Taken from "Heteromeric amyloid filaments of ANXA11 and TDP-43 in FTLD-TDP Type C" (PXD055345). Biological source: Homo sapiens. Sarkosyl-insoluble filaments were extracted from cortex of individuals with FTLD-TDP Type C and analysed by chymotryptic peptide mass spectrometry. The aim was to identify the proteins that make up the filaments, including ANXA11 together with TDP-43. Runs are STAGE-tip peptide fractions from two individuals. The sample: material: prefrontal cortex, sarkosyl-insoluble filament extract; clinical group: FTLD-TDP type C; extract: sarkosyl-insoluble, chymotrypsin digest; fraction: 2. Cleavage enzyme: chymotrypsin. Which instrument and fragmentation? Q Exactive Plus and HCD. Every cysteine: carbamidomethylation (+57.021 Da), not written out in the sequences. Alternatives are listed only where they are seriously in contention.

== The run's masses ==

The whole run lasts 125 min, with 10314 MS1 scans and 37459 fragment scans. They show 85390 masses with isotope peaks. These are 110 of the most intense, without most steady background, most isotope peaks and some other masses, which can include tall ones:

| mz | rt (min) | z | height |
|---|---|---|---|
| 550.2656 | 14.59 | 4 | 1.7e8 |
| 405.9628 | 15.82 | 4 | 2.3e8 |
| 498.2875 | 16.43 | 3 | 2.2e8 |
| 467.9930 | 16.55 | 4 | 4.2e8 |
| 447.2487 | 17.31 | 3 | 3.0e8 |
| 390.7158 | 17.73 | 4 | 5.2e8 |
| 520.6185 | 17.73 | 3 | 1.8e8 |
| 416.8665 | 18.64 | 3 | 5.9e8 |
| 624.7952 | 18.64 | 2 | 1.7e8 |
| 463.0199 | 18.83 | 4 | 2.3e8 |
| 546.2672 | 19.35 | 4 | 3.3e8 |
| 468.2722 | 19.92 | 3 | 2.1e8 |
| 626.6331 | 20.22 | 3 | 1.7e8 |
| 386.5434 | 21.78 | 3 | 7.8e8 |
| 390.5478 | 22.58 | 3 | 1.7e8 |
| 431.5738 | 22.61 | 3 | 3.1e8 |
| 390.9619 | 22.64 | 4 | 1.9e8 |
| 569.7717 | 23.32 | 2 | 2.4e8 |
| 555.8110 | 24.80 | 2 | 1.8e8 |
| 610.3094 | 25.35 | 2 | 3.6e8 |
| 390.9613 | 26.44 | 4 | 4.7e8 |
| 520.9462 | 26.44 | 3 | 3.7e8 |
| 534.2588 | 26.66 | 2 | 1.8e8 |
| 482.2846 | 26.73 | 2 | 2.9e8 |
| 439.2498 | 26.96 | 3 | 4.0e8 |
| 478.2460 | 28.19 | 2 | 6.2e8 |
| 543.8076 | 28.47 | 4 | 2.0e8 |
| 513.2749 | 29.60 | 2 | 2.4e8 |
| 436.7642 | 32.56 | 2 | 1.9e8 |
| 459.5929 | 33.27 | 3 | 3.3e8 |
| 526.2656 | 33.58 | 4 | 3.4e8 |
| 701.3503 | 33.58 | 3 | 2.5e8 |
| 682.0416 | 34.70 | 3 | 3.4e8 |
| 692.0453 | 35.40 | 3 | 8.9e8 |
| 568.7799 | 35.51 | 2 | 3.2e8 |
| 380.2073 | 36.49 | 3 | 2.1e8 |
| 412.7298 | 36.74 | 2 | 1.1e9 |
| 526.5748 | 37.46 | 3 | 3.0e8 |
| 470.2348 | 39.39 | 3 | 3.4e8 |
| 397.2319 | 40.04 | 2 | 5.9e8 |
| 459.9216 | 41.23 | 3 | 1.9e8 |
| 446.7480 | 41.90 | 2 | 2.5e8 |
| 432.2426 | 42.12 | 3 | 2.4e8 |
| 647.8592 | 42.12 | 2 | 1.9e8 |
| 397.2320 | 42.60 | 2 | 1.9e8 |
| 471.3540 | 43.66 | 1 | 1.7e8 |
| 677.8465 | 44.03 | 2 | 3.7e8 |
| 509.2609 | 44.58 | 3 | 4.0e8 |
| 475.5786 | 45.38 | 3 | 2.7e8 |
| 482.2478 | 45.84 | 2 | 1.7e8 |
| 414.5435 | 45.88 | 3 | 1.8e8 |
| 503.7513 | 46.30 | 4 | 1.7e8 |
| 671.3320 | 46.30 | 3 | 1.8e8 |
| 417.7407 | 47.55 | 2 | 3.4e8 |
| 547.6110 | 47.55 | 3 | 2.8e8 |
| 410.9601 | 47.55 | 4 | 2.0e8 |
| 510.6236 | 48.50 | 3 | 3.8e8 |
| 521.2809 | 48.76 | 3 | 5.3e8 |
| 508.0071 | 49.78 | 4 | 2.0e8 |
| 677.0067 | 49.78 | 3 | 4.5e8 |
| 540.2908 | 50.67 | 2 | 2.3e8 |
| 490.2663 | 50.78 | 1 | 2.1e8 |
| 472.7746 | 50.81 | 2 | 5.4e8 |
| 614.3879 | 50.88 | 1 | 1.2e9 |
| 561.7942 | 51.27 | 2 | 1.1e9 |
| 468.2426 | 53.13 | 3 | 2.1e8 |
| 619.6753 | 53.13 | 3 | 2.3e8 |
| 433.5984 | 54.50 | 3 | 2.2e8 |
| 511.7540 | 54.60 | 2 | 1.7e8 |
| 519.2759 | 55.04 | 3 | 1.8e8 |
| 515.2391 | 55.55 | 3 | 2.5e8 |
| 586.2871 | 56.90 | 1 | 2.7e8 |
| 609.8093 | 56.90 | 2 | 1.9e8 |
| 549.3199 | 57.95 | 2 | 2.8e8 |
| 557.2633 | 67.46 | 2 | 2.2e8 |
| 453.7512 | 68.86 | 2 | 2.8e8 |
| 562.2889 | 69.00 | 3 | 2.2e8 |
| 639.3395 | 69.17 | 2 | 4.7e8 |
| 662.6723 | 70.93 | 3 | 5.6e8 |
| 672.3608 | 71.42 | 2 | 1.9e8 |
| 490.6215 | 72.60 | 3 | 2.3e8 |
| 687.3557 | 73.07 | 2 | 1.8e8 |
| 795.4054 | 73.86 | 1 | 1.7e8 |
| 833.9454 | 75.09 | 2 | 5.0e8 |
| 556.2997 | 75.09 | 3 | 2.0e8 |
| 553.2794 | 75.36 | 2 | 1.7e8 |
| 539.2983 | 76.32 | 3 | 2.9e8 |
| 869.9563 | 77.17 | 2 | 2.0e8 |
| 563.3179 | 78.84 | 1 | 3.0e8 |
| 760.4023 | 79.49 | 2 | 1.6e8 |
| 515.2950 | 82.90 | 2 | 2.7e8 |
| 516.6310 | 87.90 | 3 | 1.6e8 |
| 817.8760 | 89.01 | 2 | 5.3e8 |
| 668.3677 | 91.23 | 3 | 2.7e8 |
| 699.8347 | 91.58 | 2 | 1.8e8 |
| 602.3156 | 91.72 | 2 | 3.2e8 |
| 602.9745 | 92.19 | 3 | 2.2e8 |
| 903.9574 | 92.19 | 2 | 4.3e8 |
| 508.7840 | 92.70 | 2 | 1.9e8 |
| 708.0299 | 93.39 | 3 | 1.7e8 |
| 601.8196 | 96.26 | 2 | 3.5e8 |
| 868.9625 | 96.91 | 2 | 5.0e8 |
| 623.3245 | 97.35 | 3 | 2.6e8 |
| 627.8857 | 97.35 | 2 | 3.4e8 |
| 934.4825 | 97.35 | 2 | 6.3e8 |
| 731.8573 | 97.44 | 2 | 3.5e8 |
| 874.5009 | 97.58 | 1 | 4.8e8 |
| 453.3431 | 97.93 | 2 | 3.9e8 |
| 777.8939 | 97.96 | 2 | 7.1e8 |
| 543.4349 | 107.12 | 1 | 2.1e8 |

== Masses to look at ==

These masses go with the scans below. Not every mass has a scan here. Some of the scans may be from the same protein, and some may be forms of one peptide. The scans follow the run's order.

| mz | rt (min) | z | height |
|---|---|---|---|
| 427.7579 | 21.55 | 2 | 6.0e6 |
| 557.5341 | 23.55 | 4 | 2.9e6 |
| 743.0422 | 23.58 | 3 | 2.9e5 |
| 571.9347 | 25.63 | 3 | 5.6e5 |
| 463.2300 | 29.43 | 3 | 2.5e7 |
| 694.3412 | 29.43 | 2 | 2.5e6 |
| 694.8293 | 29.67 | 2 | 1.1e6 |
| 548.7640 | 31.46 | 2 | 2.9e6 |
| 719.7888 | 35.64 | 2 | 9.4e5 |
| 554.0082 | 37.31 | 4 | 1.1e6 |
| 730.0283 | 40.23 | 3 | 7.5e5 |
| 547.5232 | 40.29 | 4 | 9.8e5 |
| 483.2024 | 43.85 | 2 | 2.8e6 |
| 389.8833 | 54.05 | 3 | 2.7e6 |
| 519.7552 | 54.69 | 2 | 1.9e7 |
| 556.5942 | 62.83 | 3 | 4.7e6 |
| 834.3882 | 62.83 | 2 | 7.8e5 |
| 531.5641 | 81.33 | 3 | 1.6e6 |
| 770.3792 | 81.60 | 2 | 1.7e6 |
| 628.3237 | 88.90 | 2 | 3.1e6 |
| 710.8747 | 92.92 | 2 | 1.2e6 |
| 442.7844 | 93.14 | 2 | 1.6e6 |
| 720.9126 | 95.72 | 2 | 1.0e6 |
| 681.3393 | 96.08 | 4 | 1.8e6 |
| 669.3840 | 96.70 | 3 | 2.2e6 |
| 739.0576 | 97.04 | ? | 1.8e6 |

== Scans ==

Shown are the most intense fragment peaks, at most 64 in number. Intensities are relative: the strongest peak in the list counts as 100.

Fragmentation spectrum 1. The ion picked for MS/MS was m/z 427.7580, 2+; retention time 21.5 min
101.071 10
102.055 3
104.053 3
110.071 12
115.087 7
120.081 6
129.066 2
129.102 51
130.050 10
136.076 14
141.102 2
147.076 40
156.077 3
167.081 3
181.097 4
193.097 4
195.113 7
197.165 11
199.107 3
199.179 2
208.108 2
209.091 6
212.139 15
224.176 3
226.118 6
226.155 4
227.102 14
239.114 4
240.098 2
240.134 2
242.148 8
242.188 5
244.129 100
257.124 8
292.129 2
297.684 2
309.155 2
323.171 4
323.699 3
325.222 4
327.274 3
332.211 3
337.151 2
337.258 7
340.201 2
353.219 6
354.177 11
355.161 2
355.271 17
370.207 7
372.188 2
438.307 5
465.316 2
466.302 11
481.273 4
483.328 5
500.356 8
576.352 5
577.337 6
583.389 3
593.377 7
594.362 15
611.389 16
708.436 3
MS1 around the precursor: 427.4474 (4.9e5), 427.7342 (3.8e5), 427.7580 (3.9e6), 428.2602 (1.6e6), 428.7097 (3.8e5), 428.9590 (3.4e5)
Annotated peaks:
* 101.071 = Imm-Q
* 129.066 = y1-H2O
* 130.050 = y1-NH3
* 147.076 = y1
* 224.176 = b2-H2O
* 226.118 = y2-H2O
* 227.102 = y2-NH3
* 242.148 = int(IQ)
* 242.188 = b2
* 244.129 = y2
* 257.124 = int(QQ)
* 297.684 = b5-NH3(2+)
* 327.274 = a3
* 337.258 = b3-H2O
* 354.177 = y3-H2O
* 355.161 = y3-NH3
* 355.271 = b3
* 370.207 = int(IQQ)
* 372.188 = y3
* 465.316 = b4-H2O
* 466.302 = b4-NH3
* 483.328 = b4
* 583.389 = a5
* 593.377 = b5-H2O
* 594.362 = b5-NH3
* 611.389 = b5
* 708.436 = b6
Possible sequences:
1. KLIQQPQ (99%)

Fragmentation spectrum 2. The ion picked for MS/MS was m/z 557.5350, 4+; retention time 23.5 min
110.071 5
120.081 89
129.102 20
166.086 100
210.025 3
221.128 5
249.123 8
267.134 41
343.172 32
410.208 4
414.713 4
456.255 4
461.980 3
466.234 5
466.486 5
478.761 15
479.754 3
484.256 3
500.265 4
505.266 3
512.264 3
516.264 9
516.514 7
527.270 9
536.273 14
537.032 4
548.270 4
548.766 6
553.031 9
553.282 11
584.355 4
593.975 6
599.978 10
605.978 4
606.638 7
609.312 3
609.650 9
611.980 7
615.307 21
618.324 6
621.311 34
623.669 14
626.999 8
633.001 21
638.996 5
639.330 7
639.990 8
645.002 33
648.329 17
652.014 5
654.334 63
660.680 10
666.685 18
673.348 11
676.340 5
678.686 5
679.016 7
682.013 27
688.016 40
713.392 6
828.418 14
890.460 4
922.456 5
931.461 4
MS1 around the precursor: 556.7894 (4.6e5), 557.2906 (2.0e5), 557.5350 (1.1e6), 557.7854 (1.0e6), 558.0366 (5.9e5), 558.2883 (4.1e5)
Annotated peaks:
* 120.081 = Imm-F
* 166.086 = y1
* 249.123 = y2-H2O
* 267.134 = y2
* 343.172 = b3
* 414.713 = b7(2+)
* 456.255 = b4
* 478.761 = b8(2+)
* 527.270 = b9-H2O(2+)
* 536.273 = b9(2+)
* 553.031 = precursor-H2O(4+)
* 553.282 = precursor-NH3(4+)
* 584.355 = b5
* 621.311 = b17(3+)
* 654.334 = b18(3+)
* 688.016 = b19(3+)
* 713.392 = b6
* 828.418 = b7
* 922.456 = b17-H2O(2+)
* 931.461 = b17(2+)
Possible sequences:
1. RADIKEDKDGKSRGM(ox)GTVTF (99%)

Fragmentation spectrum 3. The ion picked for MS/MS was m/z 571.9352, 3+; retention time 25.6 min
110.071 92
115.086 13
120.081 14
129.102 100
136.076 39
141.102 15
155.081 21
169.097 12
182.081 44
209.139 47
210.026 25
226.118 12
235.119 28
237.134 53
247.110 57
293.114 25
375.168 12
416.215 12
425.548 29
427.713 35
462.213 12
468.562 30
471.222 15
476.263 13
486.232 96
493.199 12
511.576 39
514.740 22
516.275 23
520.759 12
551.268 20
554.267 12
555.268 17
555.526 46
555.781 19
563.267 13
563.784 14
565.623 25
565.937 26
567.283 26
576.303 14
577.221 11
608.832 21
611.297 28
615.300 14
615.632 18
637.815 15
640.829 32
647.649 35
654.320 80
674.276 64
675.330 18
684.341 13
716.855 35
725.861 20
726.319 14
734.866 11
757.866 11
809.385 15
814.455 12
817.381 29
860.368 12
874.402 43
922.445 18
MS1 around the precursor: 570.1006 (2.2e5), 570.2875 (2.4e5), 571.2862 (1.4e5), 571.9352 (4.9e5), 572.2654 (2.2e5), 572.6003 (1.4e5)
Annotated peaks:
* 110.071 = Imm-H
* 136.076 = Imm-Y
* 182.081 = y1
* 209.139 = a2
* 237.134 = b2
* 293.114 = y2-H2O
* 375.168 = int(KMD)
* 427.713 = b7(2+)
* 462.213 = b8-H2O(2+)
* 471.222 = b8(2+)
* 486.232 = y8-NH3(2+)
* 493.199 = int(PHEE)
* 520.759 = b9(2+)
* 565.937 = precursor-H2O(3+)
* 577.221 = y4
* 611.297 = b5
* 637.815 = b11(2+)
* 674.276 = y5
* 726.319 = b6
* 757.866 = b13-H2O(2+)
* 860.368 = y7
Possible sequences:
1. HVKMDDKSVPHEEY (99%)

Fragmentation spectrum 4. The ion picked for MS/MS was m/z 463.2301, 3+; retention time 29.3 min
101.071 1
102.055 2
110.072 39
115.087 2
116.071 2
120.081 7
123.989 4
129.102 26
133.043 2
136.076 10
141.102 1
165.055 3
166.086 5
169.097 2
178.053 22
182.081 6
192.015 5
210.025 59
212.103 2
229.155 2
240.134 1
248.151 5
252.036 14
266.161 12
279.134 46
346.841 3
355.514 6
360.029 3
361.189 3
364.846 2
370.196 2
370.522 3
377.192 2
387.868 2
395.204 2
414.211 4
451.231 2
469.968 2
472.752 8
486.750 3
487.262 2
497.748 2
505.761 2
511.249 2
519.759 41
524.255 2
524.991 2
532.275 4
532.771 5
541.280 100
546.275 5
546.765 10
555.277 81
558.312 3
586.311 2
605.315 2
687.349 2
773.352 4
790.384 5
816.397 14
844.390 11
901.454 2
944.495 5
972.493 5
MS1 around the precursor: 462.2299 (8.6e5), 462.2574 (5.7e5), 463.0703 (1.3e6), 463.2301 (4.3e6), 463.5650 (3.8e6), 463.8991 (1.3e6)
Annotated peaks:
* 102.055 = Imm-E
* 110.072 = Imm-H
* 120.081 = Imm-F
* 136.076 = Imm-Y
* 141.102 = int(AP-CO)
* 169.097 = int(AP)
* 182.081 = y1
* 212.103 = int(PN)
* 248.151 = b2-H2O
* 266.161 = b2
* 279.134 = y2
* 377.192 = b3-H2O
* 395.204 = b3
* 414.211 = b6(2+)
* 511.249 = b8-NH3(2+)
* 519.759 = b8(2+)
* 546.275 = b9-H2O(2+)
* 546.765 = b9-NH3(2+)
* 555.277 = b9(2+)
Possible sequences:
1. HKEEFRPNAPY (99%)

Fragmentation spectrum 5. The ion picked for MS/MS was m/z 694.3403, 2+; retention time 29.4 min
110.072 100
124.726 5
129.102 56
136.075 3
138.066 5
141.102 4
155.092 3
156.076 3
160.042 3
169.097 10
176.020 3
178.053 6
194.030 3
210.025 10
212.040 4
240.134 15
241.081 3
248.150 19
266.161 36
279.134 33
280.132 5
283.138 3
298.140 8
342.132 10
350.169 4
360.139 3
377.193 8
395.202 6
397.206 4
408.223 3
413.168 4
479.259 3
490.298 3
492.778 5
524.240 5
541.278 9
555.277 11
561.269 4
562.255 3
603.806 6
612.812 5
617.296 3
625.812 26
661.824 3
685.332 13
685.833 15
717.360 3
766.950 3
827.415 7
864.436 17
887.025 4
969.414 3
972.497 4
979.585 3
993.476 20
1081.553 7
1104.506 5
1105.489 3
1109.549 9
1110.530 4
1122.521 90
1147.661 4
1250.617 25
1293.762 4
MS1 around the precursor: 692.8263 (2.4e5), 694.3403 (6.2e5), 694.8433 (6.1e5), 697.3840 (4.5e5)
Same neutral mass as scan 4, at another charge and at about the same time. Recurring here: that scan's b2, b3, b9(2+) and y2.
Annotated peaks:
* 110.072 = Imm-H
* 136.075 = Imm-Y
* 141.102 = int(AP-CO)
* 169.097 = int(AP)
* 248.150 = b2-H2O
* 266.161 = b2
* 279.134 = y2
* 283.138 = int(PNA)
* 350.169 = y3
* 377.193 = b3-H2O
* 395.202 = b3
* 524.240 = b4
* 555.277 = b9(2+)
* 561.269 = y5
* 603.806 = b10(2+)
* 617.296 = y10-NH3(2+)
* 625.812 = y10(2+)
* 685.332 = precursor-H2O(2+)
* 685.833 = precursor-NH3(2+)
* 717.360 = y6
* 827.415 = b6
* 864.436 = y7
* 993.476 = y8
* 1081.553 = a9
* 1104.506 = y9-H2O
* 1105.489 = y9-NH3
* 1109.549 = b9
* 1122.521 = y9
* 1250.617 = y10
Possible sequences:
1. HKEEFRPNAPY (99%)

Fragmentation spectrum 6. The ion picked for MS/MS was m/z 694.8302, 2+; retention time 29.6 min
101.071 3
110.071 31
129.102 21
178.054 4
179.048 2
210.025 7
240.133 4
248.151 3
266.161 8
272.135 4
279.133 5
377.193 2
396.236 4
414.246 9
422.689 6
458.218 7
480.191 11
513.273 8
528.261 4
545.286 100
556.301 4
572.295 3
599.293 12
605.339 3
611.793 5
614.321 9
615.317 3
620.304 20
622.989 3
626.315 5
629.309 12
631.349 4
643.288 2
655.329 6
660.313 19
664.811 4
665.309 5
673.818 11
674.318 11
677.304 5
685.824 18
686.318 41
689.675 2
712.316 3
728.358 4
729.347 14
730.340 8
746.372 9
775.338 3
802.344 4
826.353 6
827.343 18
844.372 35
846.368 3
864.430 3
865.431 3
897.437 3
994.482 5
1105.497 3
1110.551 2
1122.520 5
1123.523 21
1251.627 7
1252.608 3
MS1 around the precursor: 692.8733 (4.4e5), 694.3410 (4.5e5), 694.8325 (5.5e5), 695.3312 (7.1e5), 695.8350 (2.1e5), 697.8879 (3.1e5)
Against scan 5, the neutral mass is about 0.98 Da heavier. The peaks in common include scan 5's b2 and y2. Moved by the same mass, divided by the ion's charge: that scan's b9 to 1110.551, y7 to 865.431, y9 to 1123.523, y10(2+) to 626.315.
Annotated peaks:
* 110.071 = Imm-H
* 248.151 = b2-H2O
* 266.161 = b2
* 279.133 = y2
* 377.193 = b3-H2O
* 626.315 = y10(2+)
* 685.824 = precursor-H2O(2+)
* 686.318 = precursor-NH3(2+)
* 865.431 = y7
* 994.482 = y8
* 1105.497 = y9-H2O
* 1110.551 = b9
* 1123.523 = y9
* 1251.627 = y10
Possible sequences:
1. HKEEFRPN(deam)APY (55%)

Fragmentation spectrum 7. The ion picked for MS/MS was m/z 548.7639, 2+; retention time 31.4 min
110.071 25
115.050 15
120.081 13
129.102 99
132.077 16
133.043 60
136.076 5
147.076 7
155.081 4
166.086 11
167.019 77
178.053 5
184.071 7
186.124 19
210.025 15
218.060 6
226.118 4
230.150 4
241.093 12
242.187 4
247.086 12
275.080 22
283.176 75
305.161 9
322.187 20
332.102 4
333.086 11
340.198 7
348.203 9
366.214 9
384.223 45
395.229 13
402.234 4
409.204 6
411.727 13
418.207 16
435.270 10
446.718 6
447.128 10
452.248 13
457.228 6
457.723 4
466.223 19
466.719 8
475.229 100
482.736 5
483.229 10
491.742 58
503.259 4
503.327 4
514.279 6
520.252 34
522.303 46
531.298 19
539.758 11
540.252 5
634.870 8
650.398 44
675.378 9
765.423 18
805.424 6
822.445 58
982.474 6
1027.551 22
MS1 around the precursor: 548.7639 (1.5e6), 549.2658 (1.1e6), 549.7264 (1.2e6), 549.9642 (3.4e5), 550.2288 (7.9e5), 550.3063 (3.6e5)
Annotated peaks:
* 115.050 = b2
* 120.081 = Imm-F
* 133.043 = Imm-C(cam)
* 166.086 = y1
* 247.086 = a3
* 275.080 = b3
* 305.161 = y2-NH3
* 322.187 = y2
* 332.102 = b4
* 333.086 = int(CGD)
* 411.727 = y7(2+)
* 435.270 = y3
* 447.128 = b5
* 466.223 = b9(2+)
* 482.736 = y8-H2O(2+)
* 483.229 = y8-NH3(2+)
* 491.742 = y8(2+)
* 520.252 = y9(2+)
* 522.303 = y4
* 539.758 = precursor-H2O(2+)
* 540.252 = precursor-NH3(2+)
* 650.398 = y5
* 765.423 = y6
* 805.424 = y7-NH3
* 822.445 = y7
* 982.474 = y8
Possible sequences:
1. GGCGDKSIRF (99%)

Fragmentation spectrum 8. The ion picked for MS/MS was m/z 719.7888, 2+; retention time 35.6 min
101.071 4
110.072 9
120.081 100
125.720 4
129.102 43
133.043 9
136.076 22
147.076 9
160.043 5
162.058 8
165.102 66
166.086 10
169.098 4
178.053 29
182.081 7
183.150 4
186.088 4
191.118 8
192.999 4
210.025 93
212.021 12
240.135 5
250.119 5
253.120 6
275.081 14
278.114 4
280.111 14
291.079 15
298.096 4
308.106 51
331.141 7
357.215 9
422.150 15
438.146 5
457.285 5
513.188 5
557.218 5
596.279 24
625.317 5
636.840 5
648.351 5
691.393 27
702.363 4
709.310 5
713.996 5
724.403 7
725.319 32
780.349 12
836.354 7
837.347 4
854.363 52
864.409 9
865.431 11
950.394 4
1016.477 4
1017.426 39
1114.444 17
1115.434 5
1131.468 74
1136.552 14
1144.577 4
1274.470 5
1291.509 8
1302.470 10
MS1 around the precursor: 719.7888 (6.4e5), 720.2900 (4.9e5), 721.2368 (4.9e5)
Annotated peaks:
* 120.081 = Imm-F
* 133.043 = Imm-C(cam)
* 136.076 = Imm-Y
* 182.081 = y1
* 275.081 = int(CN)
* 278.114 = y2-H2O
* 280.111 = a2
* 308.106 = b2
* 422.150 = b3
* 438.146 = int(CNY)
* 596.279 = y5
* 725.319 = y6
* 836.354 = y7-H2O
* 854.363 = y7
* 1017.426 = y8
* 1114.444 = y9-NH3
* 1131.468 = y9
* 1274.470 = y10-NH3
* 1291.509 = y10
Possible sequences:
1. FCNYEESRGNY (99%)

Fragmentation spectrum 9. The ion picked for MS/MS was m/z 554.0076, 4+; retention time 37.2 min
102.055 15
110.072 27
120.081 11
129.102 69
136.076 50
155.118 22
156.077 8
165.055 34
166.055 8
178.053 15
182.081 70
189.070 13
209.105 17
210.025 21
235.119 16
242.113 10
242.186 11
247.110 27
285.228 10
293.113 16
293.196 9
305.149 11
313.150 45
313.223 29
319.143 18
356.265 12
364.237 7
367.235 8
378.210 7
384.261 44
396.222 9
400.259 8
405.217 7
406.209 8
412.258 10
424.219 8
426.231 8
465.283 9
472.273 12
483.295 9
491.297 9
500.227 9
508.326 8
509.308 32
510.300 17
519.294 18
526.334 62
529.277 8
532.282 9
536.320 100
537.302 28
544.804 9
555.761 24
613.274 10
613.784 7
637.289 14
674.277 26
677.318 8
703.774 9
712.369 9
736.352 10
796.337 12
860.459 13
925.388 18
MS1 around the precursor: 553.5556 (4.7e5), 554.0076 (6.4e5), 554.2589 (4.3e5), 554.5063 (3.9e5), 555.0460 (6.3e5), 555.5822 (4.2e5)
Against scan 3, this peptide measures about 499.22 Da heavier. The peaks in common include scan 3's y1 and y5. Moved by the same mass, divided by the ion's charge: scan 3's b2 to 736.352 (b6 here), b7(2+) to 677.318 (b11(2+) here).
Annotated peaks:
* 102.055 = Imm-E
* 110.072 = Imm-H
* 136.076 = Imm-Y
* 182.081 = y1
* 293.113 = y2-H2O
* 319.143 = b5(2+)
* 424.219 = b7-NH3(2+)
* 500.227 = b4
* 555.761 = b9(2+)
* 613.274 = b10(2+)
* 637.289 = b5
* 674.277 = y5
* 677.318 = b11(2+)
* 736.352 = b6
Possible sequences:
1. DRPMHVKMDDKSVPHEEY (90%)

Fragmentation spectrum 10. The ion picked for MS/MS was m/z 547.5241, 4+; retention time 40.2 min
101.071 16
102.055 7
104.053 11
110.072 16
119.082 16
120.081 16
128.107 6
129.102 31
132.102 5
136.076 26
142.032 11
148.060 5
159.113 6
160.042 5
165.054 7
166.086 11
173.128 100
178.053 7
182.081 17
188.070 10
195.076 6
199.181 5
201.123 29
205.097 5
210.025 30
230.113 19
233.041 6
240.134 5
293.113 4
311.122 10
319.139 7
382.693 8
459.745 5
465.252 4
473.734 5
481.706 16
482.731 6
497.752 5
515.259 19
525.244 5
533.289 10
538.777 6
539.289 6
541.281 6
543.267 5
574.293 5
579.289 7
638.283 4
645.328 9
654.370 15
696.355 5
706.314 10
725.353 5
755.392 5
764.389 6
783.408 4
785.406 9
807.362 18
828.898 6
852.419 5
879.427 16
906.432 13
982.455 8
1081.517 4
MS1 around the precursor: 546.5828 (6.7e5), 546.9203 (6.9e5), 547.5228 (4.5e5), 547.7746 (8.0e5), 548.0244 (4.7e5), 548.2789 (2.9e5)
Annotated peaks:
* 101.071 = Imm-Q
* 110.072 = Imm-H
* 136.076 = Imm-Y
* 173.128 = a2
* 182.081 = y1
* 201.123 = b2
* 319.139 = y2
* 543.267 = precursor-NH3(4+)
* 706.314 = y6
* 807.362 = y7
* 828.898 = y15(2+)
* 879.427 = y16(2+)
* 906.432 = y8
Possible sequences:
1. TVTQTASQHDLVVTGSKDHY (90%)

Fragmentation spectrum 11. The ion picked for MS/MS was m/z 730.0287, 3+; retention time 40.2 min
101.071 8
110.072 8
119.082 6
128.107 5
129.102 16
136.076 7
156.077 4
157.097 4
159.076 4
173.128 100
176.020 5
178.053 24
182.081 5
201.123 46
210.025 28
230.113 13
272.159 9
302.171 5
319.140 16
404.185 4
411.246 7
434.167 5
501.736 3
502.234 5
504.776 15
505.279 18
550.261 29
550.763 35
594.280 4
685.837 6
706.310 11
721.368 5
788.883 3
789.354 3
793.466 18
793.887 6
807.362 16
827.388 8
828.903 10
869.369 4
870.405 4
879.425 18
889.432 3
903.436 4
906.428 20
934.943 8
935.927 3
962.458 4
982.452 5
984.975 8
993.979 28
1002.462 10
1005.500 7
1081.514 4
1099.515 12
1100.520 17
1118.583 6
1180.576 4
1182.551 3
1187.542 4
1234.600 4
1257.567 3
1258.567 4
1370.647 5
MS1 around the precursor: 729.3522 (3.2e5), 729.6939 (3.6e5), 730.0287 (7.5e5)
Annotated peaks:
* 101.071 = Imm-Q
* 110.072 = Imm-H
* 136.076 = Imm-Y
* 159.076 = int(AS)
* 173.128 = a2
* 182.081 = y1
* 201.123 = b2
* 230.113 = int(TQ)
* 302.171 = b3
* 319.140 = y2
* 404.185 = y7(2+)
* 434.167 = y3
* 685.837 = y12(2+)
* 706.310 = y6
* 789.354 = y7-H2O
* 807.362 = y7
* 828.903 = y15(2+)
* 879.425 = y16(2+)
* 906.428 = y8
* 934.943 = y17-NH3(2+)
* 984.975 = y18-H2O(2+)
* 993.979 = y18(2+)
* 1005.500 = y9
* 1118.583 = y10
Possible sequences:
1. TVTQTASQHDLVVTGSKDHY at M+1 (99%)

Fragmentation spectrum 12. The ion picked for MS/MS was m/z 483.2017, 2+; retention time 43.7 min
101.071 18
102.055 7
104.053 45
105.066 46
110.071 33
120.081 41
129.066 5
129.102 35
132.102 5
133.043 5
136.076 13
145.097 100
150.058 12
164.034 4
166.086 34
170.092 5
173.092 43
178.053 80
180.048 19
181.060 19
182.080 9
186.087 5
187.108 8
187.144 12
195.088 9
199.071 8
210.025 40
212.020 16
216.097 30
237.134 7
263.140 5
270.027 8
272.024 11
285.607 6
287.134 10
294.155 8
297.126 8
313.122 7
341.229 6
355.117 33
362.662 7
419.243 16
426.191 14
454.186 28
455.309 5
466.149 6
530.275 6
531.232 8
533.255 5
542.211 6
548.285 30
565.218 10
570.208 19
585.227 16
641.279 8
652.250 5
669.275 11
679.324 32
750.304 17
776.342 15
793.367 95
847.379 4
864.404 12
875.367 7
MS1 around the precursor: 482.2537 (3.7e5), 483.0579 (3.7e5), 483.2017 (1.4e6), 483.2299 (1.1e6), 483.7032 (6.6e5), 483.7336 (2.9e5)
Annotated peaks:
* 101.071 = Imm-Q
* 104.053 = Imm-M
* 110.071 = Imm-H
* 120.081 = Imm-F
* 133.043 = Imm-C(cam)
* 166.086 = y1
* 199.071 = b2-NH3
* 216.097 = b2
* 285.607 = b5(2+)
* 294.155 = int(GHV)
* 297.126 = y2
* 355.117 = int(CGH)
* 454.186 = int(CGHV)
* 533.255 = y4
* 542.211 = a5
* 570.208 = b5
* 641.279 = a6
* 652.250 = b6-NH3
* 669.275 = b6
* 750.304 = y6
Possible sequences:
1. SQCGHVMF (99%)

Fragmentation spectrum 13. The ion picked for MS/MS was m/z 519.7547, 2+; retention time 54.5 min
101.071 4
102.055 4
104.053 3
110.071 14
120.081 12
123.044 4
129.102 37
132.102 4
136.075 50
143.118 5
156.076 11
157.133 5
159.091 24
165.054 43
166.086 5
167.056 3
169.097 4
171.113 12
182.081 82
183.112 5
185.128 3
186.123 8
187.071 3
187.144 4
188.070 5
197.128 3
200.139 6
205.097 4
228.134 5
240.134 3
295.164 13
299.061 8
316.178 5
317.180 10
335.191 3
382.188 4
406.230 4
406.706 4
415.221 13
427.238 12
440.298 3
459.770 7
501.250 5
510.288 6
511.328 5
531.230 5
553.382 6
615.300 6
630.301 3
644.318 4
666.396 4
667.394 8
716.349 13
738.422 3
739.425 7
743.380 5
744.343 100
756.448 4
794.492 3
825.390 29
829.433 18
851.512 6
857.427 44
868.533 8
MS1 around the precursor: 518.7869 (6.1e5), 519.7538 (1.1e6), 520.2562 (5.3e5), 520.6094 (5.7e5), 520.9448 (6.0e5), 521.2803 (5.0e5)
Annotated peaks:
* 102.055 = Imm-E
* 104.053 = Imm-M
* 136.075 = Imm-Y
* 182.081 = y1
* 186.123 = a3
* 187.071 = int(GE)
* 295.164 = y2
* 427.238 = b5
* 615.300 = b7
* 716.349 = a8
* 744.343 = b8
* 825.390 = y7
* 829.433 = a9
* 857.427 = b9
Possible sequences:
1. GGVGRMGELY (99%)

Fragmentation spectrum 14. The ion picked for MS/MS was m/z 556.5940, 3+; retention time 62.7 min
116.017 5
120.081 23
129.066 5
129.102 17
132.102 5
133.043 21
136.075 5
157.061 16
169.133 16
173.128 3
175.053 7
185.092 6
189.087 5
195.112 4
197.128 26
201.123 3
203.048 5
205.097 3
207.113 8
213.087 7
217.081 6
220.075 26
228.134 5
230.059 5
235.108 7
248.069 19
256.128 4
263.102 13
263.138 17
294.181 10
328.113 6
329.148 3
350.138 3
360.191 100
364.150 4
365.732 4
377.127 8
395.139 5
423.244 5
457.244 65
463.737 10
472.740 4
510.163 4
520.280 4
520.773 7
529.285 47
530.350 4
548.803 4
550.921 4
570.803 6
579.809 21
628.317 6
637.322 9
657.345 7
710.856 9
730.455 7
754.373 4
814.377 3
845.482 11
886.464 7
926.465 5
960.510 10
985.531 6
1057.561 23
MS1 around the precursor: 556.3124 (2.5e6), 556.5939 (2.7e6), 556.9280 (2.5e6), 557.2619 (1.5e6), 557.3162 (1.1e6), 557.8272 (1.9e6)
Annotated peaks:
* 120.081 = Imm-F
* 132.102 = y1
* 133.043 = a1
* 173.128 = int(SI-CO)
* 185.092 = int(PD-CO)
* 189.087 = int(DT-CO)
* 201.123 = int(SI)
* 207.113 = int(SF-CO)
* 213.087 = int(PD)
* 217.081 = int(DT)
* 220.075 = a2
* 230.059 = b2-H2O
* 235.108 = int(SF)
* 248.069 = b2
* 263.102 = int(FD)
* 328.113 = int(PDD)
* 364.150 = int(FDT)
* 365.732 = y6(2+)
* 377.127 = b3-H2O
* 395.139 = b3
* 423.244 = y7(2+)
* 510.163 = b4
* 520.280 = y9-H2O(2+)
* 520.773 = y9-NH3(2+)
* 529.285 = y9(2+)
* 550.921 = precursor-NH3(3+)
* 570.803 = y10-H2O(2+)
* 579.809 = y10(2+)
* 628.317 = y11-H2O(2+)
* 637.322 = y11(2+)
* 710.856 = y12(2+)
* 730.455 = y6
* 754.373 = y13(2+)
* 845.482 = y7
* 960.510 = y8
* 1057.561 = y9
Possible sequences:
1. CSFDTPDDSIRNKL (99%)

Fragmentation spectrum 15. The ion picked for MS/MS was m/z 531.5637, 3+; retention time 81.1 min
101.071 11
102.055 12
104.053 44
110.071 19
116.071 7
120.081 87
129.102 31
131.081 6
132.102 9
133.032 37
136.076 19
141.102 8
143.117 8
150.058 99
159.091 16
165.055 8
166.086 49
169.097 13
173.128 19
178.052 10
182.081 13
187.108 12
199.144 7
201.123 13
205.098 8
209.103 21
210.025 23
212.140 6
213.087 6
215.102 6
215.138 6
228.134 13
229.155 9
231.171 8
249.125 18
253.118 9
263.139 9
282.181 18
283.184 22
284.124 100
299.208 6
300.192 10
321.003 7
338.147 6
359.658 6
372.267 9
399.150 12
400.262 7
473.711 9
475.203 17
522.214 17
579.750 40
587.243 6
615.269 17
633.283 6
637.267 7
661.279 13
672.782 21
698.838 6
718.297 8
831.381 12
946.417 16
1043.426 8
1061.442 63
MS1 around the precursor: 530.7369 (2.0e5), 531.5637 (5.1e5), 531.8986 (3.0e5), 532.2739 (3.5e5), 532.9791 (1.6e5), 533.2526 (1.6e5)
Annotated peaks:
* 102.055 = Imm-E
* 104.053 = Imm-M
* 110.071 = Imm-H
* 141.102 = int(PA-CO)
* 150.058 = y1
* 159.091 = Imm-W
* 169.097 = int(PA)
* 187.108 = int(DV-CO)
* 209.103 = b2
* 213.087 = int(DP)
* 215.102 = int(DV)
* 249.125 = y2
* 284.124 = int(DPA)
* 338.147 = b3
* 359.658 = b6(2+)
* 399.150 = int(DDPA)
* 473.711 = b8(2+)
* 475.203 = b4
* 522.214 = b9-H2O(2+)
* 579.750 = b10(2+)
* 615.269 = b11(2+)
* 633.283 = a5
* 661.279 = b5
* 672.782 = b12(2+)
* 718.297 = b6
* 831.381 = b7
* 946.417 = b8
* 1043.426 = b9-H2O
* 1061.442 = b9
Possible sequences:
1. AHEHWGLDDPADVM (99%)

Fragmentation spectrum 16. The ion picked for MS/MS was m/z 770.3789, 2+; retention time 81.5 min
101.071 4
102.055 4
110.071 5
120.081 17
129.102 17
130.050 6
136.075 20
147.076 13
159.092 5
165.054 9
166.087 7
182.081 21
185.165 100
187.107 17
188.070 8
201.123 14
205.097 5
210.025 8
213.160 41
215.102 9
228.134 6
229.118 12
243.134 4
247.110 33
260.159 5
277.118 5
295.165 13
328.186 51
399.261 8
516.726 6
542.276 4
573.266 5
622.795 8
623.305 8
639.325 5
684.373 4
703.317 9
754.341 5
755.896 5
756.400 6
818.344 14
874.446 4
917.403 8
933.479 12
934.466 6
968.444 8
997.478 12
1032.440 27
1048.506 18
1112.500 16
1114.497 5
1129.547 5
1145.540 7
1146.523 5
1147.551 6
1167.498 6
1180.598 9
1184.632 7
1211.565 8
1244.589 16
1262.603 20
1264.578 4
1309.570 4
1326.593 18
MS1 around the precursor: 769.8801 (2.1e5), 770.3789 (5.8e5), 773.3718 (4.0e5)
Annotated peaks:
* 136.075 = Imm-Y
* 182.081 = y1
* 185.165 = a2
* 187.107 = int(VD-CO)
* 201.123 = int(LD-CO)
* 213.160 = b2
* 215.102 = int(VD)
* 229.118 = int(LD)
* 295.165 = y2
* 328.186 = b3
* 542.276 = b5
* 622.795 = b11(2+)
* 933.479 = y8-CH4SO
* 997.478 = y8
* 1048.506 = y9-CH4SO
* 1112.500 = y9
* 1129.547 = b10
* 1180.598 = b11-CH4SO
* 1211.565 = y10
* 1244.589 = b11
* 1262.603 = y11-CH4SO
* 1309.570 = y11-NH3
* 1326.593 = y11
Possible sequences:
1. LVDVDGNRM(ox)LDLY at M+1 (99%)

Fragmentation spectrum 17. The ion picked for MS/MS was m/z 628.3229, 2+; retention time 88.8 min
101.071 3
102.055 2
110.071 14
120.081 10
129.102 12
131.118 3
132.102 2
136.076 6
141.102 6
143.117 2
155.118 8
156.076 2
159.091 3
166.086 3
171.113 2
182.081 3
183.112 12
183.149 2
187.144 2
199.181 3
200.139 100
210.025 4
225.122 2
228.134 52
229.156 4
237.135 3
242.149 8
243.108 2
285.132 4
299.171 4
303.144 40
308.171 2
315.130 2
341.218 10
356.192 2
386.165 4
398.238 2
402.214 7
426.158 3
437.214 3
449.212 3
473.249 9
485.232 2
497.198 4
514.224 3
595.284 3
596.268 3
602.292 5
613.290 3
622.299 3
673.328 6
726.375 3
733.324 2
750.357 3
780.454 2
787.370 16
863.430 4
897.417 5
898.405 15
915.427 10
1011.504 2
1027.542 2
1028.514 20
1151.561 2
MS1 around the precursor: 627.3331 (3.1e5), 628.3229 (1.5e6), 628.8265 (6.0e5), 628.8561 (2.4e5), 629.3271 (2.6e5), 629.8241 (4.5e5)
Annotated peaks:
* 101.071 = Imm-Q
* 102.055 = Imm-E
* 110.071 = Imm-H
* 120.081 = Imm-F
* 143.117 = int(AV-CO)
* 166.086 = y1
* 171.113 = int(AV)
* 200.139 = a2
* 228.134 = b2
* 237.135 = int(VH)
* 242.149 = int(IQ)
* 243.108 = int(QN)
* 285.132 = y2-H2O
* 303.144 = y2
* 308.171 = int(AVH)
* 315.130 = int(NAE)
* 341.218 = b3
* 356.192 = int(IQN)
* 386.165 = int(NAEA)
* 402.214 = y3
* 437.214 = int(EAVH)
* 449.212 = y8-H2O(2+)
* 473.249 = y4
* 602.292 = y5
* 673.328 = y6
* 787.370 = y7
* 897.417 = y8-H2O
* 898.405 = y8-NH3
* 915.427 = y8
* 1028.514 = y9
Possible sequences:
1. NIIQNAEAVHF (99%)

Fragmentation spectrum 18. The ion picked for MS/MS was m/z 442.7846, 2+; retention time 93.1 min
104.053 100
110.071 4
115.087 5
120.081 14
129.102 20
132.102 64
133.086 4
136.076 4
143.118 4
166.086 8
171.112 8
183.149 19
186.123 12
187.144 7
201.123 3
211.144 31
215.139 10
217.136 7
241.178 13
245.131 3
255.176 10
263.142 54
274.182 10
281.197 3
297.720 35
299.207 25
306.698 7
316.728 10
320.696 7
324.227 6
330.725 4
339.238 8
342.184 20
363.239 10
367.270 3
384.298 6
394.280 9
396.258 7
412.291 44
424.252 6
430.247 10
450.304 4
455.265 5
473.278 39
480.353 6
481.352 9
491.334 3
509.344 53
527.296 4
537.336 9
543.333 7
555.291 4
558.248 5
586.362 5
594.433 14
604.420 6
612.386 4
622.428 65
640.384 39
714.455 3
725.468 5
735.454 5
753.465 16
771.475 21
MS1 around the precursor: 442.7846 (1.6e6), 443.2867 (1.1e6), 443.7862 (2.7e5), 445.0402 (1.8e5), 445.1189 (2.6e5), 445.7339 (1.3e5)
Annotated peaks:
* 104.053 = Imm-M
* 132.102 = y1
* 143.118 = a2
* 171.112 = b2
* 183.149 = int(IP-CO)
* 186.123 = int(GK)
* 211.144 = int(IP)
* 245.131 = y2-H2O
* 255.176 = b5(2+)
* 263.142 = y2
* 281.197 = b3-H2O
* 299.207 = b3
* 324.227 = int(IPI)
* 339.238 = int(KIP)
* 342.184 = int(PIM)
* 384.298 = a4
* 394.280 = b4-H2O
* 396.258 = int(GKIP)
* 412.291 = b4
* 455.265 = y4-H2O
* 473.278 = y4
* 481.352 = a5
* 491.334 = b5-H2O
* 509.344 = b5
* 586.362 = y5
* 594.433 = a6
* 604.420 = b6-H2O
* 622.428 = b6
* 714.455 = y6
* 725.468 = a7
* 735.454 = b7-H2O
* 753.465 = b7
* 771.475 = y7
Possible sequences:
1. IGKIPIML (99%)

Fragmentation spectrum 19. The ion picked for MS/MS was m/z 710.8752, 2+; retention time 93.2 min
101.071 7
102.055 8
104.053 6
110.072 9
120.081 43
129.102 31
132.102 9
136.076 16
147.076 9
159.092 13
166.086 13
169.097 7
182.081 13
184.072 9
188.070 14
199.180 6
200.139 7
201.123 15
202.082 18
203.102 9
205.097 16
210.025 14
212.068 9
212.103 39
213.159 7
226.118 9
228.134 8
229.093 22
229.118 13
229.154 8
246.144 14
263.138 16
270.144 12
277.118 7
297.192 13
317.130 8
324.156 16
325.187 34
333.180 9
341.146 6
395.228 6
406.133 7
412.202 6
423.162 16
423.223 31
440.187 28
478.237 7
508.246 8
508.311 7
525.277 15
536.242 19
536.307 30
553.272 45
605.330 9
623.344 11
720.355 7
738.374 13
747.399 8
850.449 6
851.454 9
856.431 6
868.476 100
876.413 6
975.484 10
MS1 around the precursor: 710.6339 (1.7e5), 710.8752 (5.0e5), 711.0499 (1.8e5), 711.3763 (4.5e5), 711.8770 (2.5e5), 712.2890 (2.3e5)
Annotated peaks:
* 102.055 = Imm-E
* 132.102 = y1
* 212.068 = b2-NH3
* 228.134 = y2-H2O
* 229.093 = b2
* 229.118 = y2-NH3
* 246.144 = y2
* 324.156 = int(PPE)
* 325.187 = int(PNI)
* 333.180 = y3
* 423.162 = b4-NH3
* 423.223 = int(PPEV)
* 440.187 = b4
* 525.277 = a5
* 536.242 = b5-NH3
* 536.307 = int(PPEVI)
* 553.272 = b5
* 851.454 = y8-NH3
* 868.476 = y8
* 876.413 = b8
* 975.484 = b9
Possible sequences:
1. NNPNIPPEVISNL (99%)

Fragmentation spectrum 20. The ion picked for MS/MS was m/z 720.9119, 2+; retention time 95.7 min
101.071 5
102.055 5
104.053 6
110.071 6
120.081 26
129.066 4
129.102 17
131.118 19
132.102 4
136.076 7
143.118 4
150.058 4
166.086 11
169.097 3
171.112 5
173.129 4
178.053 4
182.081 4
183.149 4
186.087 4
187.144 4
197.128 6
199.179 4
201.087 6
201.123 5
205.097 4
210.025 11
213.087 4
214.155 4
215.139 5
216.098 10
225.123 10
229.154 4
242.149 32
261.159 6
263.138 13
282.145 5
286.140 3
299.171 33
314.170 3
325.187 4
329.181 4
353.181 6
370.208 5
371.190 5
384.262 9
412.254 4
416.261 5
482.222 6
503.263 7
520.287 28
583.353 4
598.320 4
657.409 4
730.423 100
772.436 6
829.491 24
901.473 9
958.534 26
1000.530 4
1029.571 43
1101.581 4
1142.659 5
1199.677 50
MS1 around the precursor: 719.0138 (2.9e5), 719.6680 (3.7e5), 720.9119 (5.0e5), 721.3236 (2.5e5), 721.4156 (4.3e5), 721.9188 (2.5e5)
Annotated peaks:
* 101.071 = Imm-Q
* 102.055 = Imm-E
* 120.081 = Imm-F
* 143.118 = int(GL-CO)
* 166.086 = y1
* 171.112 = int(GL)
* 186.087 = int(QG)
* 197.128 = int(VP)
* 201.087 = int(AE)
* 214.155 = a2
* 225.123 = b2-NH3
* 242.149 = b2
* 282.145 = b3-NH3
* 299.171 = b3
* 314.170 = int(LAE)
* 370.208 = int(QGLA)
* 371.190 = int(GLAE)
* 384.262 = a4
* 412.254 = b4
* 503.263 = y4-NH3
* 520.287 = y4
* 730.423 = y6
* 829.491 = y7
* 958.534 = y8
* 1029.571 = y9
* 1142.659 = y10
* 1199.677 = y11
Possible sequences:
1. LQGLAEVPIPTRF (99%)

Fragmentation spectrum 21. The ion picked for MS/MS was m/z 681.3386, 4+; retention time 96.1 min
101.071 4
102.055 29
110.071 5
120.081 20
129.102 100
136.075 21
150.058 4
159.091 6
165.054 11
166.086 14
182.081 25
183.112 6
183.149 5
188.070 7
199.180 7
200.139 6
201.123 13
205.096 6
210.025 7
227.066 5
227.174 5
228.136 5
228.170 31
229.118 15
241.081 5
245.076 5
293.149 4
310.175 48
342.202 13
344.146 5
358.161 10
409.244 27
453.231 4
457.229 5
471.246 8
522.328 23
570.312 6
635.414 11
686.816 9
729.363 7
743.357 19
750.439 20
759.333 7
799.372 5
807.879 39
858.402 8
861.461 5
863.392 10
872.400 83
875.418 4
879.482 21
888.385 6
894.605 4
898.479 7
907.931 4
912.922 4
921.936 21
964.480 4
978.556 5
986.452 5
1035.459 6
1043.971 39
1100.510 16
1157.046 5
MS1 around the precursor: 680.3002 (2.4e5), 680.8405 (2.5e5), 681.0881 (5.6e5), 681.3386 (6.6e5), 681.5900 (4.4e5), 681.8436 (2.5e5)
Annotated peaks:
* 101.071 = Imm-Q
* 102.055 = Imm-E
* 136.075 = Imm-Y
* 182.081 = y1
* 199.180 = int(LI-CO)
* 201.123 = int(EV-CO)
* 227.066 = int(ED-H2O)
* 227.174 = int(LI)
* 228.170 = b2
* 229.118 = int(EV)
* 245.076 = int(ED)
* 293.149 = y2-NH3
* 310.175 = y2
* 342.202 = int(DLI)
* 344.146 = int(VED)
* 358.161 = int(EEV)
* 409.244 = y3
* 457.229 = int(VEDL)
* 471.246 = int(LEEV)
* 522.328 = y4
* 635.414 = y5
* 686.816 = b11(2+)
* 743.357 = b12(2+)
* 750.439 = y6
* 799.372 = b13-NH3(2+)
* 807.879 = b13(2+)
* 863.392 = b14-H2O(2+)
* 872.400 = b14(2+)
* 879.482 = y7
* 912.922 = b15-H2O(2+)
* 921.936 = b15(2+)
* 978.556 = y8
* 986.452 = b16(2+)
* 1035.459 = b17-NH3(2+)
* 1043.971 = b17(2+)
* 1100.510 = b18(2+)
* 1157.046 = b19(2+)
Possible sequences:
1. VKENQQEEARCLEEVEDLIVKY at M+1 (98%)

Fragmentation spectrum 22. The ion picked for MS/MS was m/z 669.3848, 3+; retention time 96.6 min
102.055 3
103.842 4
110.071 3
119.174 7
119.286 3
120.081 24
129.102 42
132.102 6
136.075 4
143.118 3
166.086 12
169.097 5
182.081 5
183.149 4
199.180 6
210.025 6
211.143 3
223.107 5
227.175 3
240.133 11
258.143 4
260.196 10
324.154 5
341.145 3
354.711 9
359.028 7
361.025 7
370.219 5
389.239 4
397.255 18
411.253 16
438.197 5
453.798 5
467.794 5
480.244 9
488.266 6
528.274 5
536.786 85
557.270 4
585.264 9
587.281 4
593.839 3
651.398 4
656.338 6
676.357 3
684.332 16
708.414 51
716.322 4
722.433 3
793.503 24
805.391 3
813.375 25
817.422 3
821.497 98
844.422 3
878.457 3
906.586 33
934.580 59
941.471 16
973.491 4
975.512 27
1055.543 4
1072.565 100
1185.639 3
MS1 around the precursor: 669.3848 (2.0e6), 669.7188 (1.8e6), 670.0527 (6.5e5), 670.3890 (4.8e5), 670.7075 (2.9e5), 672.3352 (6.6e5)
Annotated peaks:
* 102.055 = Imm-E
* 120.081 = Imm-F
* 132.102 = y1
* 169.097 = int(PA)
* 183.149 = int(LP-CO)
* 199.180 = int(IL-CO)
* 211.143 = int(LP)
* 227.175 = int(IL)
* 240.133 = int(EK-H2O)
* 258.143 = int(EK)
* 260.196 = y2
* 324.154 = int(PPE)
* 341.145 = int(PEN)
* 354.711 = b7(2+)
* 370.219 = b3
* 389.239 = y3
* 411.253 = b8(2+)
* 438.197 = int(PPEN)
* 467.794 = b9(2+)
* 528.274 = y9-NH3(2+)
* 536.786 = y9(2+)
* 585.264 = int(PPENF)
* 587.281 = int(PENFV)
* 651.398 = b6
* 684.332 = int(PPENFV)
* 708.414 = b7
* 716.322 = int(PENFVE)
* 793.503 = a8
* 821.497 = b8
* 878.457 = y7
* 906.586 = a9
* 934.580 = b9
* 975.512 = y8
* 1055.543 = y9-NH3
* 1072.565 = y9
* 1185.639 = y10
Possible sequences:
1. VNRPALGILPPENFVEKL (99%)

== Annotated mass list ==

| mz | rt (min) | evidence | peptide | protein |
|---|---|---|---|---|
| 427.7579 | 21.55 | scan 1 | KLIQQPQ | ABAT |
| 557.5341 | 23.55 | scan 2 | RADIKEDKDGKSRGM(ox)GTVTF | MYEF2 |
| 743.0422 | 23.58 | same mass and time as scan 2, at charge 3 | RADIKEDKDGKSRGM(ox)GTVTF | MYEF2 |
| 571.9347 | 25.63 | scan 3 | HVKMDDKSVPHEEY | MYEF2 |
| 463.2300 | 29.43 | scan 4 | HKEEFRPNAPY | ABAT |
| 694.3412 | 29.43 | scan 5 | HKEEFRPNAPY | ABAT |
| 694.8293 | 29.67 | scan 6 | HKEEFRPN(deam)APY (uncertain) | ABAT, if the peptide is right |
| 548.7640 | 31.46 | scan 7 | GGCGDKSIRF | ABAT |
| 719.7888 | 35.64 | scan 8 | FCNYEESRGNY | ABAT |
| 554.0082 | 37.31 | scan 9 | DRPMHVKMDDKSVPHEEY | MYEF2 |
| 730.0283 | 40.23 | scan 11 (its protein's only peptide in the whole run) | TVTQTASQHDLVVTGSKDHY at M+1 | KIF21B (rests on one peptide) |
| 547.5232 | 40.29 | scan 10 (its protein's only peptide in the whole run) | TVTQTASQHDLVVTGSKDHY | KIF21B (rests on one peptide) |
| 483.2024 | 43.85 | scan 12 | SQCGHVMF | MYEF2 |
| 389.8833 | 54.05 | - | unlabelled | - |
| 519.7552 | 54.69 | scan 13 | GGVGRMGELY | MYEF2 |
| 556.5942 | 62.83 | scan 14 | CSFDTPDDSIRNKL | ABAT |
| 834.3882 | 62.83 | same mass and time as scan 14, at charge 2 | CSFDTPDDSIRNKL | ABAT |
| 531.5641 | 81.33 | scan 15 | AHEHWGLDDPADVM | ABAT |
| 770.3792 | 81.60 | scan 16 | LVDVDGNRM(ox)LDLY at M+1 | ABAT |
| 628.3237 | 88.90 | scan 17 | NIIQNAEAVHF | ABAT |
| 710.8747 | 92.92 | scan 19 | NNPNIPPEVISNL | MYEF2 |
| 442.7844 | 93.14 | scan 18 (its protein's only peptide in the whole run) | IGKIPIML | POLR2B (rests on one peptide) |
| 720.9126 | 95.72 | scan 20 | LQGLAEVPIPTRF | SLC4A10 |
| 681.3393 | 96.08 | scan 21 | VKENQQEEARCLEEVEDLIVKY at M+1 | ABAT |
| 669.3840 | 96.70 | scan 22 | VNRPALGILPPENFVEKL | ABAT |
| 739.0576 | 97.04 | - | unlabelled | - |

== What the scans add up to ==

- Scans 1, 4, 5, 7, 8, 14, 15, 16, 17, 21 and 22: 10 peptides of 4-aminobutyrate aminotransferase, mitochondrial (ABAT, P80404). These scans cover residues 63-97, 114-120, 126-143, 259-280, 340-353, 366-376, 440-453 and 465-474 of its 500 residues. Scan 6 may belong here too.
- Scans 2, 3, 9, 12, 13 and 19: 6 peptides of Myelin expression factor 2 (MYEF2, Q9P2K5). These scans cover residues 214-226, 261-280, 300-317, 396-405 and 544-551 of its 600 residues.